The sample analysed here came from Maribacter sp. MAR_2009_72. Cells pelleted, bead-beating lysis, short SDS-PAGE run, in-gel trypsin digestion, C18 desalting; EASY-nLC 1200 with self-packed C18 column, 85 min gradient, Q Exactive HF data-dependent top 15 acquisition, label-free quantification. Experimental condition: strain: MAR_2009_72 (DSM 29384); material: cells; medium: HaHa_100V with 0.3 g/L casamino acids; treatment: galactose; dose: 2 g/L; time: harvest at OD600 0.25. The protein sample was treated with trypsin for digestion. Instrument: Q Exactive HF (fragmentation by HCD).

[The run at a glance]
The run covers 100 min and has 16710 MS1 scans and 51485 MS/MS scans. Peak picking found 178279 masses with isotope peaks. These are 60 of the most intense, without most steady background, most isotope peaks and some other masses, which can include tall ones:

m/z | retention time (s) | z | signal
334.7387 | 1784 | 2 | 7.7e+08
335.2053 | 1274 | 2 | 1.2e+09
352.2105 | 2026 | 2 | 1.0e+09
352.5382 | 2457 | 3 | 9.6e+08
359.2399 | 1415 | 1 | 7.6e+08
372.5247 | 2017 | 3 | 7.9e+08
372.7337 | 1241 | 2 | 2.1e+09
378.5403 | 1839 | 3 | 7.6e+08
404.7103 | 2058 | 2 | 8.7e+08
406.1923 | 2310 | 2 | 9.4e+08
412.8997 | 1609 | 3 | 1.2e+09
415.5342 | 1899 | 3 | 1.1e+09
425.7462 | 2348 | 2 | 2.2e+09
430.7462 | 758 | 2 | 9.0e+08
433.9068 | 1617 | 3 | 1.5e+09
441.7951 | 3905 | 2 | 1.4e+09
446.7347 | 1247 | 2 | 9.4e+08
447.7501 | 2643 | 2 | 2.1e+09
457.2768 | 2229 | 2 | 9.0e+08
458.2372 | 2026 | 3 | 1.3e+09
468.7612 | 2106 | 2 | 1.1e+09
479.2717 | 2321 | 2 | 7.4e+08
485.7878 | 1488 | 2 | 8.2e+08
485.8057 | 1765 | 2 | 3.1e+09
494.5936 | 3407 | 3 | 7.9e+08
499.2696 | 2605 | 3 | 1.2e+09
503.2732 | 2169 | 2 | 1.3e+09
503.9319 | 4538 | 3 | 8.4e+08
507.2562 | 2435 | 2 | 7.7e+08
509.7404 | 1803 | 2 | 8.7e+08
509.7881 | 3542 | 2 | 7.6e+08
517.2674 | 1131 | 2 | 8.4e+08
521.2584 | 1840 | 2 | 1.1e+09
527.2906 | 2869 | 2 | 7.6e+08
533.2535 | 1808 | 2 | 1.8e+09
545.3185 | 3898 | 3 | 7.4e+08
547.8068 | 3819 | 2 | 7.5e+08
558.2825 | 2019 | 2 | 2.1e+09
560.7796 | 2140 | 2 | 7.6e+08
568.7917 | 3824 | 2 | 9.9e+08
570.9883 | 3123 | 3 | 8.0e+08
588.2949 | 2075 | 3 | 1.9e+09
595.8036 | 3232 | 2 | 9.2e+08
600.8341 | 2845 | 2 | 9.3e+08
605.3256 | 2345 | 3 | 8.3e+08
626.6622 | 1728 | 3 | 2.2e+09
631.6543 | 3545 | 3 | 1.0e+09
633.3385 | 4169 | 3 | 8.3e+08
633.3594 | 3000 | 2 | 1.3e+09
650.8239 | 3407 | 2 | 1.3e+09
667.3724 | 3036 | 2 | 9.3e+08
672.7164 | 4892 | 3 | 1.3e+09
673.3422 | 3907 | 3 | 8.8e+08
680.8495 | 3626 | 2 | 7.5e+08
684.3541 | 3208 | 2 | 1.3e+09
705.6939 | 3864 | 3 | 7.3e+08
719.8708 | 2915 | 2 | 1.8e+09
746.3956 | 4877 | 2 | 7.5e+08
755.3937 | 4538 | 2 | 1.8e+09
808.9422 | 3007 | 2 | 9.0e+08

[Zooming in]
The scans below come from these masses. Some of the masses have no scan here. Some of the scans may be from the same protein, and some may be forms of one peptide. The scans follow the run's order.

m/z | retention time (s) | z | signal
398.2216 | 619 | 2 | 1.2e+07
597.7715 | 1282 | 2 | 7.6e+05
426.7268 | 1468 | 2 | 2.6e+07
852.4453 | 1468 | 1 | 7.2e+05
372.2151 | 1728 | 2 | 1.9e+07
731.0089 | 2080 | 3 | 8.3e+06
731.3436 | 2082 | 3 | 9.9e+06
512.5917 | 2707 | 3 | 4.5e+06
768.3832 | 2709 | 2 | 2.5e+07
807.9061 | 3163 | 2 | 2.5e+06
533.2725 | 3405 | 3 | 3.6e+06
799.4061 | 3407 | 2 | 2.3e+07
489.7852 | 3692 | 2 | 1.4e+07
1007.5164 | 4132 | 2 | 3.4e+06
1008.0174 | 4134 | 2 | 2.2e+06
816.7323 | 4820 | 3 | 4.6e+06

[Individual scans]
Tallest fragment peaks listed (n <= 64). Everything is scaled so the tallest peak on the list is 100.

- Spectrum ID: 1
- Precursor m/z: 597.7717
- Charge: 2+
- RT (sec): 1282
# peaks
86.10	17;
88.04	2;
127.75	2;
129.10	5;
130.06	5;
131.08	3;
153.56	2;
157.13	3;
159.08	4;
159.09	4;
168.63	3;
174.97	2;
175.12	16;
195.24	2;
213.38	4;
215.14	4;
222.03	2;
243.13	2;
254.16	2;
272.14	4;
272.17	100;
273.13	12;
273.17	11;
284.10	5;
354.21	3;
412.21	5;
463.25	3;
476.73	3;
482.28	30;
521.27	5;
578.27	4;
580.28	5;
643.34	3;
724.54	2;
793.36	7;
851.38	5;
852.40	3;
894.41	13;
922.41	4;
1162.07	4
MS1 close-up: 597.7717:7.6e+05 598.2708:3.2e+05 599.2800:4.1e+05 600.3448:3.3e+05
Ions assigned: 463.25 is y5, 578.27 is y6 +D, 793.36 is y8 +SQ, 894.41 is y9 +T, 129.10 is y1-H2O, 284.10 is b2-NH3, 273.13 is a2, 88.04 is Imm-D, 159.09 is Imm-W
Putative peptide: NWTSQDGTTGK
Certainty: 0.80
Other candidates: something else 0.20

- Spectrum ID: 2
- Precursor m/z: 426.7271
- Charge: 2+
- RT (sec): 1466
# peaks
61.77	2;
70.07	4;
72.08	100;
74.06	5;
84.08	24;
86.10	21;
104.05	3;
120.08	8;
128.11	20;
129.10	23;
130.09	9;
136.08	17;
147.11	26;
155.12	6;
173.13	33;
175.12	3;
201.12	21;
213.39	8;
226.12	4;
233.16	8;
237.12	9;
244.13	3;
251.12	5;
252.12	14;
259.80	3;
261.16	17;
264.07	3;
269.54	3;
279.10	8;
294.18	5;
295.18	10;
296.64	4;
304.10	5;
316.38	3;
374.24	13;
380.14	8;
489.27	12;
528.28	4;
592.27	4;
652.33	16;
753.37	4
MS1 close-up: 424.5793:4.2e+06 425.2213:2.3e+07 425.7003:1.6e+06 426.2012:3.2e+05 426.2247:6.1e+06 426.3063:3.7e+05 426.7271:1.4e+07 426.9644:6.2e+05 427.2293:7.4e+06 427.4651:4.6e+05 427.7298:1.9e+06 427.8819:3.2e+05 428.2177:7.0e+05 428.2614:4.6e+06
Ions assigned: 147.11 is y1 +K, 261.16 is y2 +N, 374.24 is y3 +I, 489.27 is y4 +D, 652.33 is y5 +Y, 753.37 is y6 +T, 201.12 is b2 +VT, 129.10 is y1-H2O, 130.09 is y1-NH3, 244.13 is y2-NH3, 173.13 is a2, 279.10 is int. YD, 380.14 is int. TYD, 72.08 is Imm-V, 74.06 is Imm-T, 84.08 is Imm-K-NH3, 86.10 is Imm-L/I, 136.08 is Imm-Y
Putative peptide: VTYDINK
Certainty: 0.98

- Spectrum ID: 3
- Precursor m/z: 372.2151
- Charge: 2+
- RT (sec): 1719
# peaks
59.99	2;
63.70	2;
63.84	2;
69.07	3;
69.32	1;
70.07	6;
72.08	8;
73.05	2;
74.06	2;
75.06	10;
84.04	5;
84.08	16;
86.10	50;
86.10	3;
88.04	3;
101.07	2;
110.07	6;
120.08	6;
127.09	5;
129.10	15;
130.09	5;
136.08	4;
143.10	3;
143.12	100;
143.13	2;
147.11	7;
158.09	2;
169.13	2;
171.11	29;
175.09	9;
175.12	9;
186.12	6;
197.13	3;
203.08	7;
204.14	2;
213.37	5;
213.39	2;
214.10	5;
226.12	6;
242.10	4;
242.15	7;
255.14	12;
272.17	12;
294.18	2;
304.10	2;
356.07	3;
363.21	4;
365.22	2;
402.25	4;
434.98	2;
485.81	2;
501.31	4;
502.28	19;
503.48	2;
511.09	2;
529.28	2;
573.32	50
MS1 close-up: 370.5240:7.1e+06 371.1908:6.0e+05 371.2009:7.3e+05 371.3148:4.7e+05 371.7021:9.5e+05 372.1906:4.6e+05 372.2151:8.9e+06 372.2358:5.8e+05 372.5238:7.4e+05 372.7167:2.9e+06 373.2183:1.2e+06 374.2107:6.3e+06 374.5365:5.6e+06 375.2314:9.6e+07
Ions assigned: none
Putative peptide: unknown

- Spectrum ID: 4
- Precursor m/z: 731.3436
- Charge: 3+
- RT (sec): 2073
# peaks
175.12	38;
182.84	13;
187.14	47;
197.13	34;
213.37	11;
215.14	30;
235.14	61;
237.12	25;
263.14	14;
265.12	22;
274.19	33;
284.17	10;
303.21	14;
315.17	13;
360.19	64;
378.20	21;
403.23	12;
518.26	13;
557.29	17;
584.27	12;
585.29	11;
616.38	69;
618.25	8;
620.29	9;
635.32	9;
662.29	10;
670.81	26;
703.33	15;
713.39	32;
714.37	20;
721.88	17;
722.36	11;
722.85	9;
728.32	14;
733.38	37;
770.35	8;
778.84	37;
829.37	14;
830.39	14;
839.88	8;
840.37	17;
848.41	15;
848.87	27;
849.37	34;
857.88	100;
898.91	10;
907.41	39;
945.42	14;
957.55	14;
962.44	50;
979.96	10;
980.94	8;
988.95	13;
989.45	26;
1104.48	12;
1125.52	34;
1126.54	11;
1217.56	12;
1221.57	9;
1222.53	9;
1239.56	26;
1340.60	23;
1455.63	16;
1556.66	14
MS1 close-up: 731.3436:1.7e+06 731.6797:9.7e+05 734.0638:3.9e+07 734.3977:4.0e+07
Ions assigned: 175.12 is y1 +R, 274.19 is y2 +V, 403.23 is y3 +E, 518.26 is y4 +D, 733.38 is y6 +SK, 848.41 is y7 +D, 962.44 is y8 +N, 1125.52 is y9 +Y, 1239.56 is y10 +N, 620.29 is y10^2, 1340.60 is y11 +T, 670.81 is y11^2, 1455.63 is y12 +D, 728.32 is y12^2, 1556.66 is y13 +T, 778.84 is y13^2, 829.37 is y14^2 +T, 857.88 is y15^2 +G, 907.41 is y16^2 +V, 988.95 is y17^2 +Y, 215.14 is b2 +IT, 378.20 is b3 +Y, 315.17 is y5-NH3^2, 830.39 is y7-H2O, 945.42 is y8-NH3, 1221.57 is y10-H2O, 1222.53 is y10-NH3, 662.29 is y11-NH3^2, 770.35 is y13-NH3^2, 848.87 is y15-H2O^2, 849.37 is y15-NH3^2, 898.91 is y16-NH3^2, 197.13 is b2-H2O, 360.19 is b3-H2O, 187.14 is a2, 235.14 is int. YV-CO, 237.12 is int. TY-CO, 263.14 is int. YV, 265.12 is int. TY, 989.45 is y17^2 13C
Putative peptide: ITYVGTTDTNYNDSKDEVR via the M+1 peak
Certainty: 0.99

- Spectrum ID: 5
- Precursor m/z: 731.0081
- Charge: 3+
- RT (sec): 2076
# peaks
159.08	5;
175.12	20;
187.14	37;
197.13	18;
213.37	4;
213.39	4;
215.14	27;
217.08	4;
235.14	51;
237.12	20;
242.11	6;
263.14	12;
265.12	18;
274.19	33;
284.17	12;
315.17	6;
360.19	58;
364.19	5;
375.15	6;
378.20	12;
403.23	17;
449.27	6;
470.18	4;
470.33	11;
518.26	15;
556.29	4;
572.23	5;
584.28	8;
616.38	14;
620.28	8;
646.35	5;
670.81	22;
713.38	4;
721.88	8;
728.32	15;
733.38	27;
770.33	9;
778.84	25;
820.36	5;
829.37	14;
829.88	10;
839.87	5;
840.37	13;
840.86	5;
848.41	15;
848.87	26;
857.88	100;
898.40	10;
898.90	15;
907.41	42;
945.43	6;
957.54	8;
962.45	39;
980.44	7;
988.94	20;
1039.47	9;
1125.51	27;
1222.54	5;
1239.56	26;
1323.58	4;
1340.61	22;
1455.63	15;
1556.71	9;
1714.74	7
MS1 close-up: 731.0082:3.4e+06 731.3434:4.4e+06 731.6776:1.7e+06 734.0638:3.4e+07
Ions assigned: 175.12 is y1 +R, 274.19 is y2 +V, 403.23 is y3 +E, 518.26 is y4 +D, 646.35 is y5 +K, 733.38 is y6 +S, 848.41 is y7 +D, 962.45 is y8 +N, 1125.51 is y9 +Y, 1239.56 is y10 +N, 620.28 is y10^2, 1340.61 is y11 +T, 670.81 is y11^2, 1455.63 is y12 +D, 728.32 is y12^2, 778.84 is y13^2 +T, 829.37 is y14^2 +T, 1714.74 is y15 +G, 857.88 is y15^2, 907.41 is y16^2 +V, 988.94 is y17^2 +Y, 1039.47 is y18^2 +T, 215.14 is b2 +IT, 378.20 is b3 +Y, 315.17 is y5-NH3^2, 945.43 is y8-NH3, 1222.54 is y10-NH3, 1323.58 is y11-NH3, 770.33 is y13-NH3^2, 820.36 is y14-H2O^2, 848.87 is y15-H2O^2, 898.40 is y16-H2O^2, 898.90 is y16-NH3^2, 980.44 is y17-NH3^2, 197.13 is b2-H2O, 360.19 is b3-H2O, 187.14 is a2, 159.08 is int. GT, 217.08 is int. TD, 235.14 is int. YV-CO, 237.12 is int. TY-CO, 263.14 is int. YV, 265.12 is int. TY, 364.19 is int. TYV, 375.15 is int. GTTD
Putative peptide: ITYVGTTDTNYNDSKDEVR
Certainty: 0.99

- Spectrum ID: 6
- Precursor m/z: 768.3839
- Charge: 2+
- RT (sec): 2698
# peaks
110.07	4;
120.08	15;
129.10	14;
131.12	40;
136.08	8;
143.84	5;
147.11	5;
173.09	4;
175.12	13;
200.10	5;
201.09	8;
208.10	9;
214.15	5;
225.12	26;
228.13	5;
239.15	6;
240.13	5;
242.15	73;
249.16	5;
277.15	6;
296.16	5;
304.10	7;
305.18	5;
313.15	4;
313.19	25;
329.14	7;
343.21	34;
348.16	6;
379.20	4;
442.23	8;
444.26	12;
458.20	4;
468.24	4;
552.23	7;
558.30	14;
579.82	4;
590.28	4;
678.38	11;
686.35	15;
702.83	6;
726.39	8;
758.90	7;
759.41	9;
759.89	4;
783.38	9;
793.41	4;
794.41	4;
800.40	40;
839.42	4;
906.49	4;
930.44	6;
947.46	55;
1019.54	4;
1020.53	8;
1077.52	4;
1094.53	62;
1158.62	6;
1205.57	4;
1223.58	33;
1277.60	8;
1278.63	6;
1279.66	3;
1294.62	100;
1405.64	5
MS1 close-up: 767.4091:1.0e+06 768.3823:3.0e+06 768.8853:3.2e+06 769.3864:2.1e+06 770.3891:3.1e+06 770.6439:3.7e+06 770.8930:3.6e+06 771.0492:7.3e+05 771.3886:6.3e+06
Ions assigned: 175.12 is y1 +R, 343.21 is y3 +PA, 444.26 is y4 +T, 558.30 is y5 +N, 686.35 is y6 +Q, 800.40 is y7 +N, 947.46 is y8 +F, 1094.53 is y9 +F, 1223.58 is y10 +E, 1294.62 is y11 +A, 242.15 is b2 +LQ, 313.19 is b3 +A, 442.23 is b4 +E, 783.38 is y7-NH3, 930.44 is y8-NH3, 1077.52 is y9-NH3, 1205.57 is y10-H2O, 1277.60 is y11-NH3, 1405.64 is y12-NH3, 702.83 is y12-H2O^2, 225.12 is b2-NH3, 296.16 is b3-NH3, 214.15 is a2, 173.09 is int. AE-CO, 200.10 is int. QA, 201.09 is int. AE, 313.15 is int. NTP, 329.14 is int. QAE, 348.16 is int. AEF, 458.20 is int. NQNT, 120.08 is Imm-F
Putative peptide: LQAEFFNQNTPAR
Certainty: 0.99

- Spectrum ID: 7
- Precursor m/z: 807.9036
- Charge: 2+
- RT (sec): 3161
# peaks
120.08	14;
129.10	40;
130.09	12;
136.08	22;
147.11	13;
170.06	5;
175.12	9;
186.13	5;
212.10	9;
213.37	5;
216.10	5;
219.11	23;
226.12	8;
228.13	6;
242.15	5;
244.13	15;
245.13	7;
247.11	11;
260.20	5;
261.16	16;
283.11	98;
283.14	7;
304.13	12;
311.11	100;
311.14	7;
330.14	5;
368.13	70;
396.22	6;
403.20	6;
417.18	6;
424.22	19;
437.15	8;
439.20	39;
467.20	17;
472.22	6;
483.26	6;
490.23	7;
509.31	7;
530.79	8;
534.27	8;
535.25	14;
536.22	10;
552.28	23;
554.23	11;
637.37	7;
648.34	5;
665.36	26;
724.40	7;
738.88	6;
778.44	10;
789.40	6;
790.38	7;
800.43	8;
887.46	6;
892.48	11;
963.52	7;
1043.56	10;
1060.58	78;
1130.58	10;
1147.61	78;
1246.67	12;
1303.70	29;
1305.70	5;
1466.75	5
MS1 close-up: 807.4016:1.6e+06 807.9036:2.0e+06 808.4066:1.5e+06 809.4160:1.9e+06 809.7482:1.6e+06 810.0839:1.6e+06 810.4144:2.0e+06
Ions assigned: 147.11 is y1 +K, 261.16 is y2 +N, 424.22 is y3 +Y, 552.28 is y4 +Q, 665.36 is y5 +L, 778.44 is y6 +I, 892.48 is y7 +N, 963.52 is y8 +A, 1060.58 is y9 +P, 530.79 is y9^2, 1147.61 is y10 +S, 1246.67 is y11 +V, 1303.70 is y12 +G, 311.11 is b2 +M[Oxidation]Y, 368.13 is b3 +G, 467.20 is b4 +V, 554.23 is b5 +S, 129.10 is y1-H2O, 130.09 is y1-NH3, 244.13 is y2-NH3, 534.27 is y4-H2O, 535.25 is y4-NH3, 648.34 is y5-NH3, 1043.56 is y9-NH3, 1130.58 is y10-NH3, 247.11 is b2-CH4SO, 304.13 is b3-CH4SO, 403.20 is b4-CH4SO, 490.23 is b5-CH4SO, 536.22 is b5-H2O, 283.11 is a2, 439.20 is a4, 228.13 is int. NI, 242.15 is int. LQ, 283.14 is int. PAN, 396.22 is int. PANI, 509.31 is int. PANIL, 136.08 is Imm-Y
Putative peptide: M[Oxidation]YGVSPANILQYNK via the M+1 peak
Certainty: 0.99

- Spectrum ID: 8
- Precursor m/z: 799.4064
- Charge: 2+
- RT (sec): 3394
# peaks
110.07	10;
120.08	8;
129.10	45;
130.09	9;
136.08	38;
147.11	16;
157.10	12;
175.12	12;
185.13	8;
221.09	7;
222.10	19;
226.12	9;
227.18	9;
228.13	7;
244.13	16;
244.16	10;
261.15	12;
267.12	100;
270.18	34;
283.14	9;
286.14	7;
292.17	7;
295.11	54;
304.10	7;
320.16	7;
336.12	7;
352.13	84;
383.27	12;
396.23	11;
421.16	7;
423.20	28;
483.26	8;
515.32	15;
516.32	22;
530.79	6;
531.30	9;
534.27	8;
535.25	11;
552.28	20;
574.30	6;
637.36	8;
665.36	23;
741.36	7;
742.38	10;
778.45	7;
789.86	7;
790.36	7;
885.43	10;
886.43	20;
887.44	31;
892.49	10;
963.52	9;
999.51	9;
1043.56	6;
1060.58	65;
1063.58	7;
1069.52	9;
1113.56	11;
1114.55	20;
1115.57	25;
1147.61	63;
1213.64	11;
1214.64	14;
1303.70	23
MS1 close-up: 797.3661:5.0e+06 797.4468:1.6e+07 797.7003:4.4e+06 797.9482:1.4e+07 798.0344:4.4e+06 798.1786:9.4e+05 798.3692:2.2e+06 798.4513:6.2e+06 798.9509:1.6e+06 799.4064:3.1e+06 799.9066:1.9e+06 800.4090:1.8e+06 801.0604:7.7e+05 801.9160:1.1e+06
Ions assigned: 147.11 is y1 +K, 261.15 is y2 +N, 552.28 is y4 +QY, 665.36 is y5 +L, 778.45 is y6 +I, 892.49 is y7 +N, 963.52 is y8 +A, 1060.58 is y9 +P, 530.79 is y9^2, 1147.61 is y10 +S, 574.30 is y10^2, 1303.70 is y12 +GV, 295.11 is b2 +MY, 352.13 is b3 +G, 129.10 is y1-H2O, 130.09 is y1-NH3, 244.13 is y2-NH3, 534.27 is y4-H2O, 535.25 is y4-NH3, 1043.56 is y9-NH3, 267.12 is a2, 157.10 is int. GV, 221.09 is int. YG, 227.18 is int. IL, 228.13 is int. NI, 283.14 is int. PAN, 320.16 is int. YGV, 396.23 is int. PANI, 637.36 is int. PANILQ, 136.08 is Imm-Y
Putative peptide: MYGVSPANILQYNK
Certainty: 0.99

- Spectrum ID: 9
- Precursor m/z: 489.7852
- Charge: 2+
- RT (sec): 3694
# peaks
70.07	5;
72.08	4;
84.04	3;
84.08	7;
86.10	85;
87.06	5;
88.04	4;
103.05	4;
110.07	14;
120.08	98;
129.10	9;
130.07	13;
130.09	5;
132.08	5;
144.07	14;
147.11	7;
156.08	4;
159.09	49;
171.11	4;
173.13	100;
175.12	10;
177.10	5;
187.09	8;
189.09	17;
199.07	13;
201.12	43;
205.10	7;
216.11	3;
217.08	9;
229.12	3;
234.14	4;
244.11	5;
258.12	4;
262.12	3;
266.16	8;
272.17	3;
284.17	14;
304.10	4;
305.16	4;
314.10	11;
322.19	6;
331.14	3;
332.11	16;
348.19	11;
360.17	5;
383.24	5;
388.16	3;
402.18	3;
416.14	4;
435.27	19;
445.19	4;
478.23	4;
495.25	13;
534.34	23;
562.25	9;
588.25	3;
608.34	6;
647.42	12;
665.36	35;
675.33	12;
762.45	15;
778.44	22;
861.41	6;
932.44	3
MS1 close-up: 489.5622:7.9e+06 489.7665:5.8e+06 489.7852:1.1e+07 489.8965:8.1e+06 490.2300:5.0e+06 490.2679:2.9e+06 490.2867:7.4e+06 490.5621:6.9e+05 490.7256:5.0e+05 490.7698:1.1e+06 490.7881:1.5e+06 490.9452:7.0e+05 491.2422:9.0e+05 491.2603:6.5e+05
Ions assigned: 147.11 is y1 +K, 234.14 is y2 +S, 348.19 is y3 +N, 495.25 is y4 +F, 608.34 is y5 +L, 665.36 is y6 +G, 778.44 is y7 +L, 201.12 is b2 +SL, 129.10 is y1-H2O, 130.09 is y1-NH3, 478.23 is y4-NH3, 173.13 is a2, 171.11 is int. LG, 262.12 is int. FN, 84.08 is Imm-K-NH3, 86.10 is Imm-L/I, 87.06 is Imm-N, 120.08 is Imm-F
Putative peptide: SLLGLFNSK
Certainty: 0.99

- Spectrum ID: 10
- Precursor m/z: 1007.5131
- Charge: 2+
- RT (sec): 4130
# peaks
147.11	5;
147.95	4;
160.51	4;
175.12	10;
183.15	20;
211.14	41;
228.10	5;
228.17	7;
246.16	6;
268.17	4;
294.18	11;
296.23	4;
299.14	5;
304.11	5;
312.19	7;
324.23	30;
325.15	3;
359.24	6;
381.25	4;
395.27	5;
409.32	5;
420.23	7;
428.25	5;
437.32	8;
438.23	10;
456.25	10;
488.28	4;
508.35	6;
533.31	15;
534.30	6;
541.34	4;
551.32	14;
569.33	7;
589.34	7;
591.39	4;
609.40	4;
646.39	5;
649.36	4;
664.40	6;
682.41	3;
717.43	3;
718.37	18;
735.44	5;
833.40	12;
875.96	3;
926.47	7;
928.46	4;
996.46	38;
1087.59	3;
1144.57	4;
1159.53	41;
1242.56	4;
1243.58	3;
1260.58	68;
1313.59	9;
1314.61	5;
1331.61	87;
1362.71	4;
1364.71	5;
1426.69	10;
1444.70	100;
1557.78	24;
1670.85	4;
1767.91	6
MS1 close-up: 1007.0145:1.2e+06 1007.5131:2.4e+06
Ions assigned: 175.12 is y1 +R, 246.16 is y2 +A, 359.24 is y3 +I, 488.28 is y4 +E, 589.34 is y5 +T, 718.37 is y6 +E, 833.40 is y7 +D, 996.46 is y8 +Y, 1159.53 is y9 +Y, 1260.58 is y10 +T, 1331.61 is y11 +A, 1444.70 is y12 +L, 1557.78 is y13 +I, 1670.85 is y14 +L, 1767.91 is y15 +P, 456.25 is b5, 569.33 is b6 +I, 682.41 is b7 +L, 1242.56 is y10-H2O, 1313.59 is y11-H2O, 1426.69 is y12-H2O, 875.96 is y15-NH3^2, 926.47 is y16-NH3^2, 228.10 is b3-H2O, 325.15 is b4-H2O, 438.23 is b5-H2O, 551.32 is b6-H2O, 664.40 is b7-H2O, 735.44 is b8-H2O, 428.25 is a5, 541.34 is a6, 183.15 is int. PL-CO, 211.14 is int. PL, 294.18 is int. TPL-H2O, 312.19 is int. TPL, 324.23 is int. PLI, 437.32 is int. PLIL, 508.35 is int. PLILA, 609.40 is int. PLILAT
Putative peptide: GSTPLILATYYDETEIAR via the M+1 peak
Certainty: 0.99

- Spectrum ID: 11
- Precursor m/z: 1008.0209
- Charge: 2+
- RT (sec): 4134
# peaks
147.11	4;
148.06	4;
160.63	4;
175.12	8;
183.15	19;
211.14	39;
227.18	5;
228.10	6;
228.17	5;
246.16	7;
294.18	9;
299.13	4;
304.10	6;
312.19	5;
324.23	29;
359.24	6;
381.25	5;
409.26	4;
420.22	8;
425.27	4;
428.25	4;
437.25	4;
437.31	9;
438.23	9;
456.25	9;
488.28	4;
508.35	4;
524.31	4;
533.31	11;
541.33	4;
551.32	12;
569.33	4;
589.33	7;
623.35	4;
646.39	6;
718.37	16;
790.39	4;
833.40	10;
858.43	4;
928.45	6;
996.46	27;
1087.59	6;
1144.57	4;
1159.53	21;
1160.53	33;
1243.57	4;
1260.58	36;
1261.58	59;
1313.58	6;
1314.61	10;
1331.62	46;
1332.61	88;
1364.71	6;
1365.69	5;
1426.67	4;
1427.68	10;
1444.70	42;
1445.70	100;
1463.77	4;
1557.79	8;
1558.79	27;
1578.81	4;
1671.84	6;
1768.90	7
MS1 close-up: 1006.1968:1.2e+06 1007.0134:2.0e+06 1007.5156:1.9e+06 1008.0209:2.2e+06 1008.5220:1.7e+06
Ions assigned: 175.12 is y1 +R, 246.16 is y2 +A, 359.24 is y3 +I, 488.28 is y4 +E, 589.33 is y5 +T, 718.37 is y6 +E, 833.40 is y7 +D, 996.46 is y8 +Y, 1159.53 is y9 +Y, 1260.58 is y10 +T, 1331.62 is y11 +A, 1444.70 is y12 +L, 1557.79 is y13 +I, 456.25 is b5, 569.33 is b6 +I, 1426.67 is y12-H2O, 228.10 is b3-H2O, 438.23 is b5-H2O, 551.32 is b6-H2O, 428.25 is a5, 541.33 is a6, 294.18 is int. TPL-H2O, 312.19 is int. TPL, 324.23 is int. PLI, 425.27 is int. TPLI, 437.31 is int. PLIL, 508.35 is int. PLILA, 1160.53 is y9 13C, 1261.58 is y10 13C, 1332.61 is y11 13C, 1427.68 is y12-H2O 13C, 1445.70 is y12 13C, 1558.79 is y13 13C
Putative peptide: GSTPLILATYYDETEIAR via the M+2 peak
Certainty: 0.99

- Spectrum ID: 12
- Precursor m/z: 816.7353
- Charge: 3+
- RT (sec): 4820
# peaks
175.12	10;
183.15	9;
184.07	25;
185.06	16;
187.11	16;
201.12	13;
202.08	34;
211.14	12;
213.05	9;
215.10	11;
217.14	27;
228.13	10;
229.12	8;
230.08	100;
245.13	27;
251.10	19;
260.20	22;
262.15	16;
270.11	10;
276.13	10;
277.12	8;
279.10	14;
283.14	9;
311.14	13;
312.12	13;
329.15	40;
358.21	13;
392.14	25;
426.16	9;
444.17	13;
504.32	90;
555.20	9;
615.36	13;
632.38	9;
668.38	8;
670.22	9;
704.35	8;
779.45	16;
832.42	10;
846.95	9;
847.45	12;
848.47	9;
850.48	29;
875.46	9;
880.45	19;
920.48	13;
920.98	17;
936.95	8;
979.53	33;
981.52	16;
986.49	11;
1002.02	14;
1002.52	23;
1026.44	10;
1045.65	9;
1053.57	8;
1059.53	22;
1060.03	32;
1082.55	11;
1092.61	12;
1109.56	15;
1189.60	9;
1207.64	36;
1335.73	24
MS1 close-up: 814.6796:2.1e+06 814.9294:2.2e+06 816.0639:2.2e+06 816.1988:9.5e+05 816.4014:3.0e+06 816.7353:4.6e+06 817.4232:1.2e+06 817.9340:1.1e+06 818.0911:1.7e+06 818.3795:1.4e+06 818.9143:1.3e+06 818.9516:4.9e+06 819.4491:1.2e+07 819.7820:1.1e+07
Ions assigned: 260.20 is y2 +LK, 504.32 is y4 +PF, 632.38 is y5 +Q, 779.45 is y6 +F, 850.48 is y7 +A, 979.53 is y8 +E, 1092.61 is y9 +I, 1207.64 is y10 +D, 1335.73 is y11 +K, 846.95 is y14^2 +EDI, 920.48 is y15^2 +F, 1002.02 is y16^2 +Y, 1059.53 is y17^2 +D, 230.08 is b2 +ND, 329.15 is b3 +V, 444.17 is b4 +D, 615.36 is y5-NH3, 213.05 is b2-NH3, 311.14 is b3-H2O, 312.12 is b3-NH3, 426.16 is b4-H2O, 202.08 is a2, 187.11 is int. DV-CO, 201.12 is int. DI-CO, 215.10 is int. DV, 217.14 is int. PF-CO, 229.12 is int. DI, 245.13 is int. PF, 251.10 is int. DY-CO, 276.13 is int. FQ, 277.12 is int. FE, 279.10 is int. DY, 358.21 is int. PFL, 392.14 is int. FED, 847.45 is y14^2 13C, 920.98 is y15^2 13C, 1002.52 is y16^2 13C, 1060.03 is y17^2 13C
Putative peptide: NDVDYFEDIKDIEAFQPFLK via the M+2 peak
Certainty: 0.99

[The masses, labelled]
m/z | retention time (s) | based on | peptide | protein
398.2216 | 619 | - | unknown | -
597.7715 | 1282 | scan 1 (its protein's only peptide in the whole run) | NWTSQDGTTGK (uncertain) | Lipoprotein (A0A1H4UKX8), if the peptide is right (rests on one peptide)
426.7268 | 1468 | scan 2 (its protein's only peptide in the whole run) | VTYDINK | OmpA-like domain-containing protein (A0A223VBD9) (rests on one peptide)
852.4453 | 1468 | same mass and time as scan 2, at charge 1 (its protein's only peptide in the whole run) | VTYDINK | OmpA-like domain-containing protein (A0A223VBD9) (rests on one peptide)
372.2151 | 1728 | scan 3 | unknown | -
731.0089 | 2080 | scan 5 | ITYVGTTDTNYNDSKDEVR | -
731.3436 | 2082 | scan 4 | ITYVGTTDTNYNDSKDEVR via the M+1 peak | -
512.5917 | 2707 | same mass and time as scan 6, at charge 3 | LQAEFFNQNTPAR | -
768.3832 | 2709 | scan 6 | LQAEFFNQNTPAR | -
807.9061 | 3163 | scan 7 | M[Oxidation]YGVSPANILQYNK via the M+1 peak | -
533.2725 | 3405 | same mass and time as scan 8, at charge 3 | MYGVSPANILQYNK | -
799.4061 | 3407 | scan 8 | MYGVSPANILQYNK | -
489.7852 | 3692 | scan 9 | SLLGLFNSK | -
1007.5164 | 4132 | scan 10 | GSTPLILATYYDETEIAR via the M+1 peak | -
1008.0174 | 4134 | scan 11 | GSTPLILATYYDETEIAR via the M+2 peak | -
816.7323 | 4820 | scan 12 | NDVDYFEDIKDIEAFQPFLK via the M+2 peak | -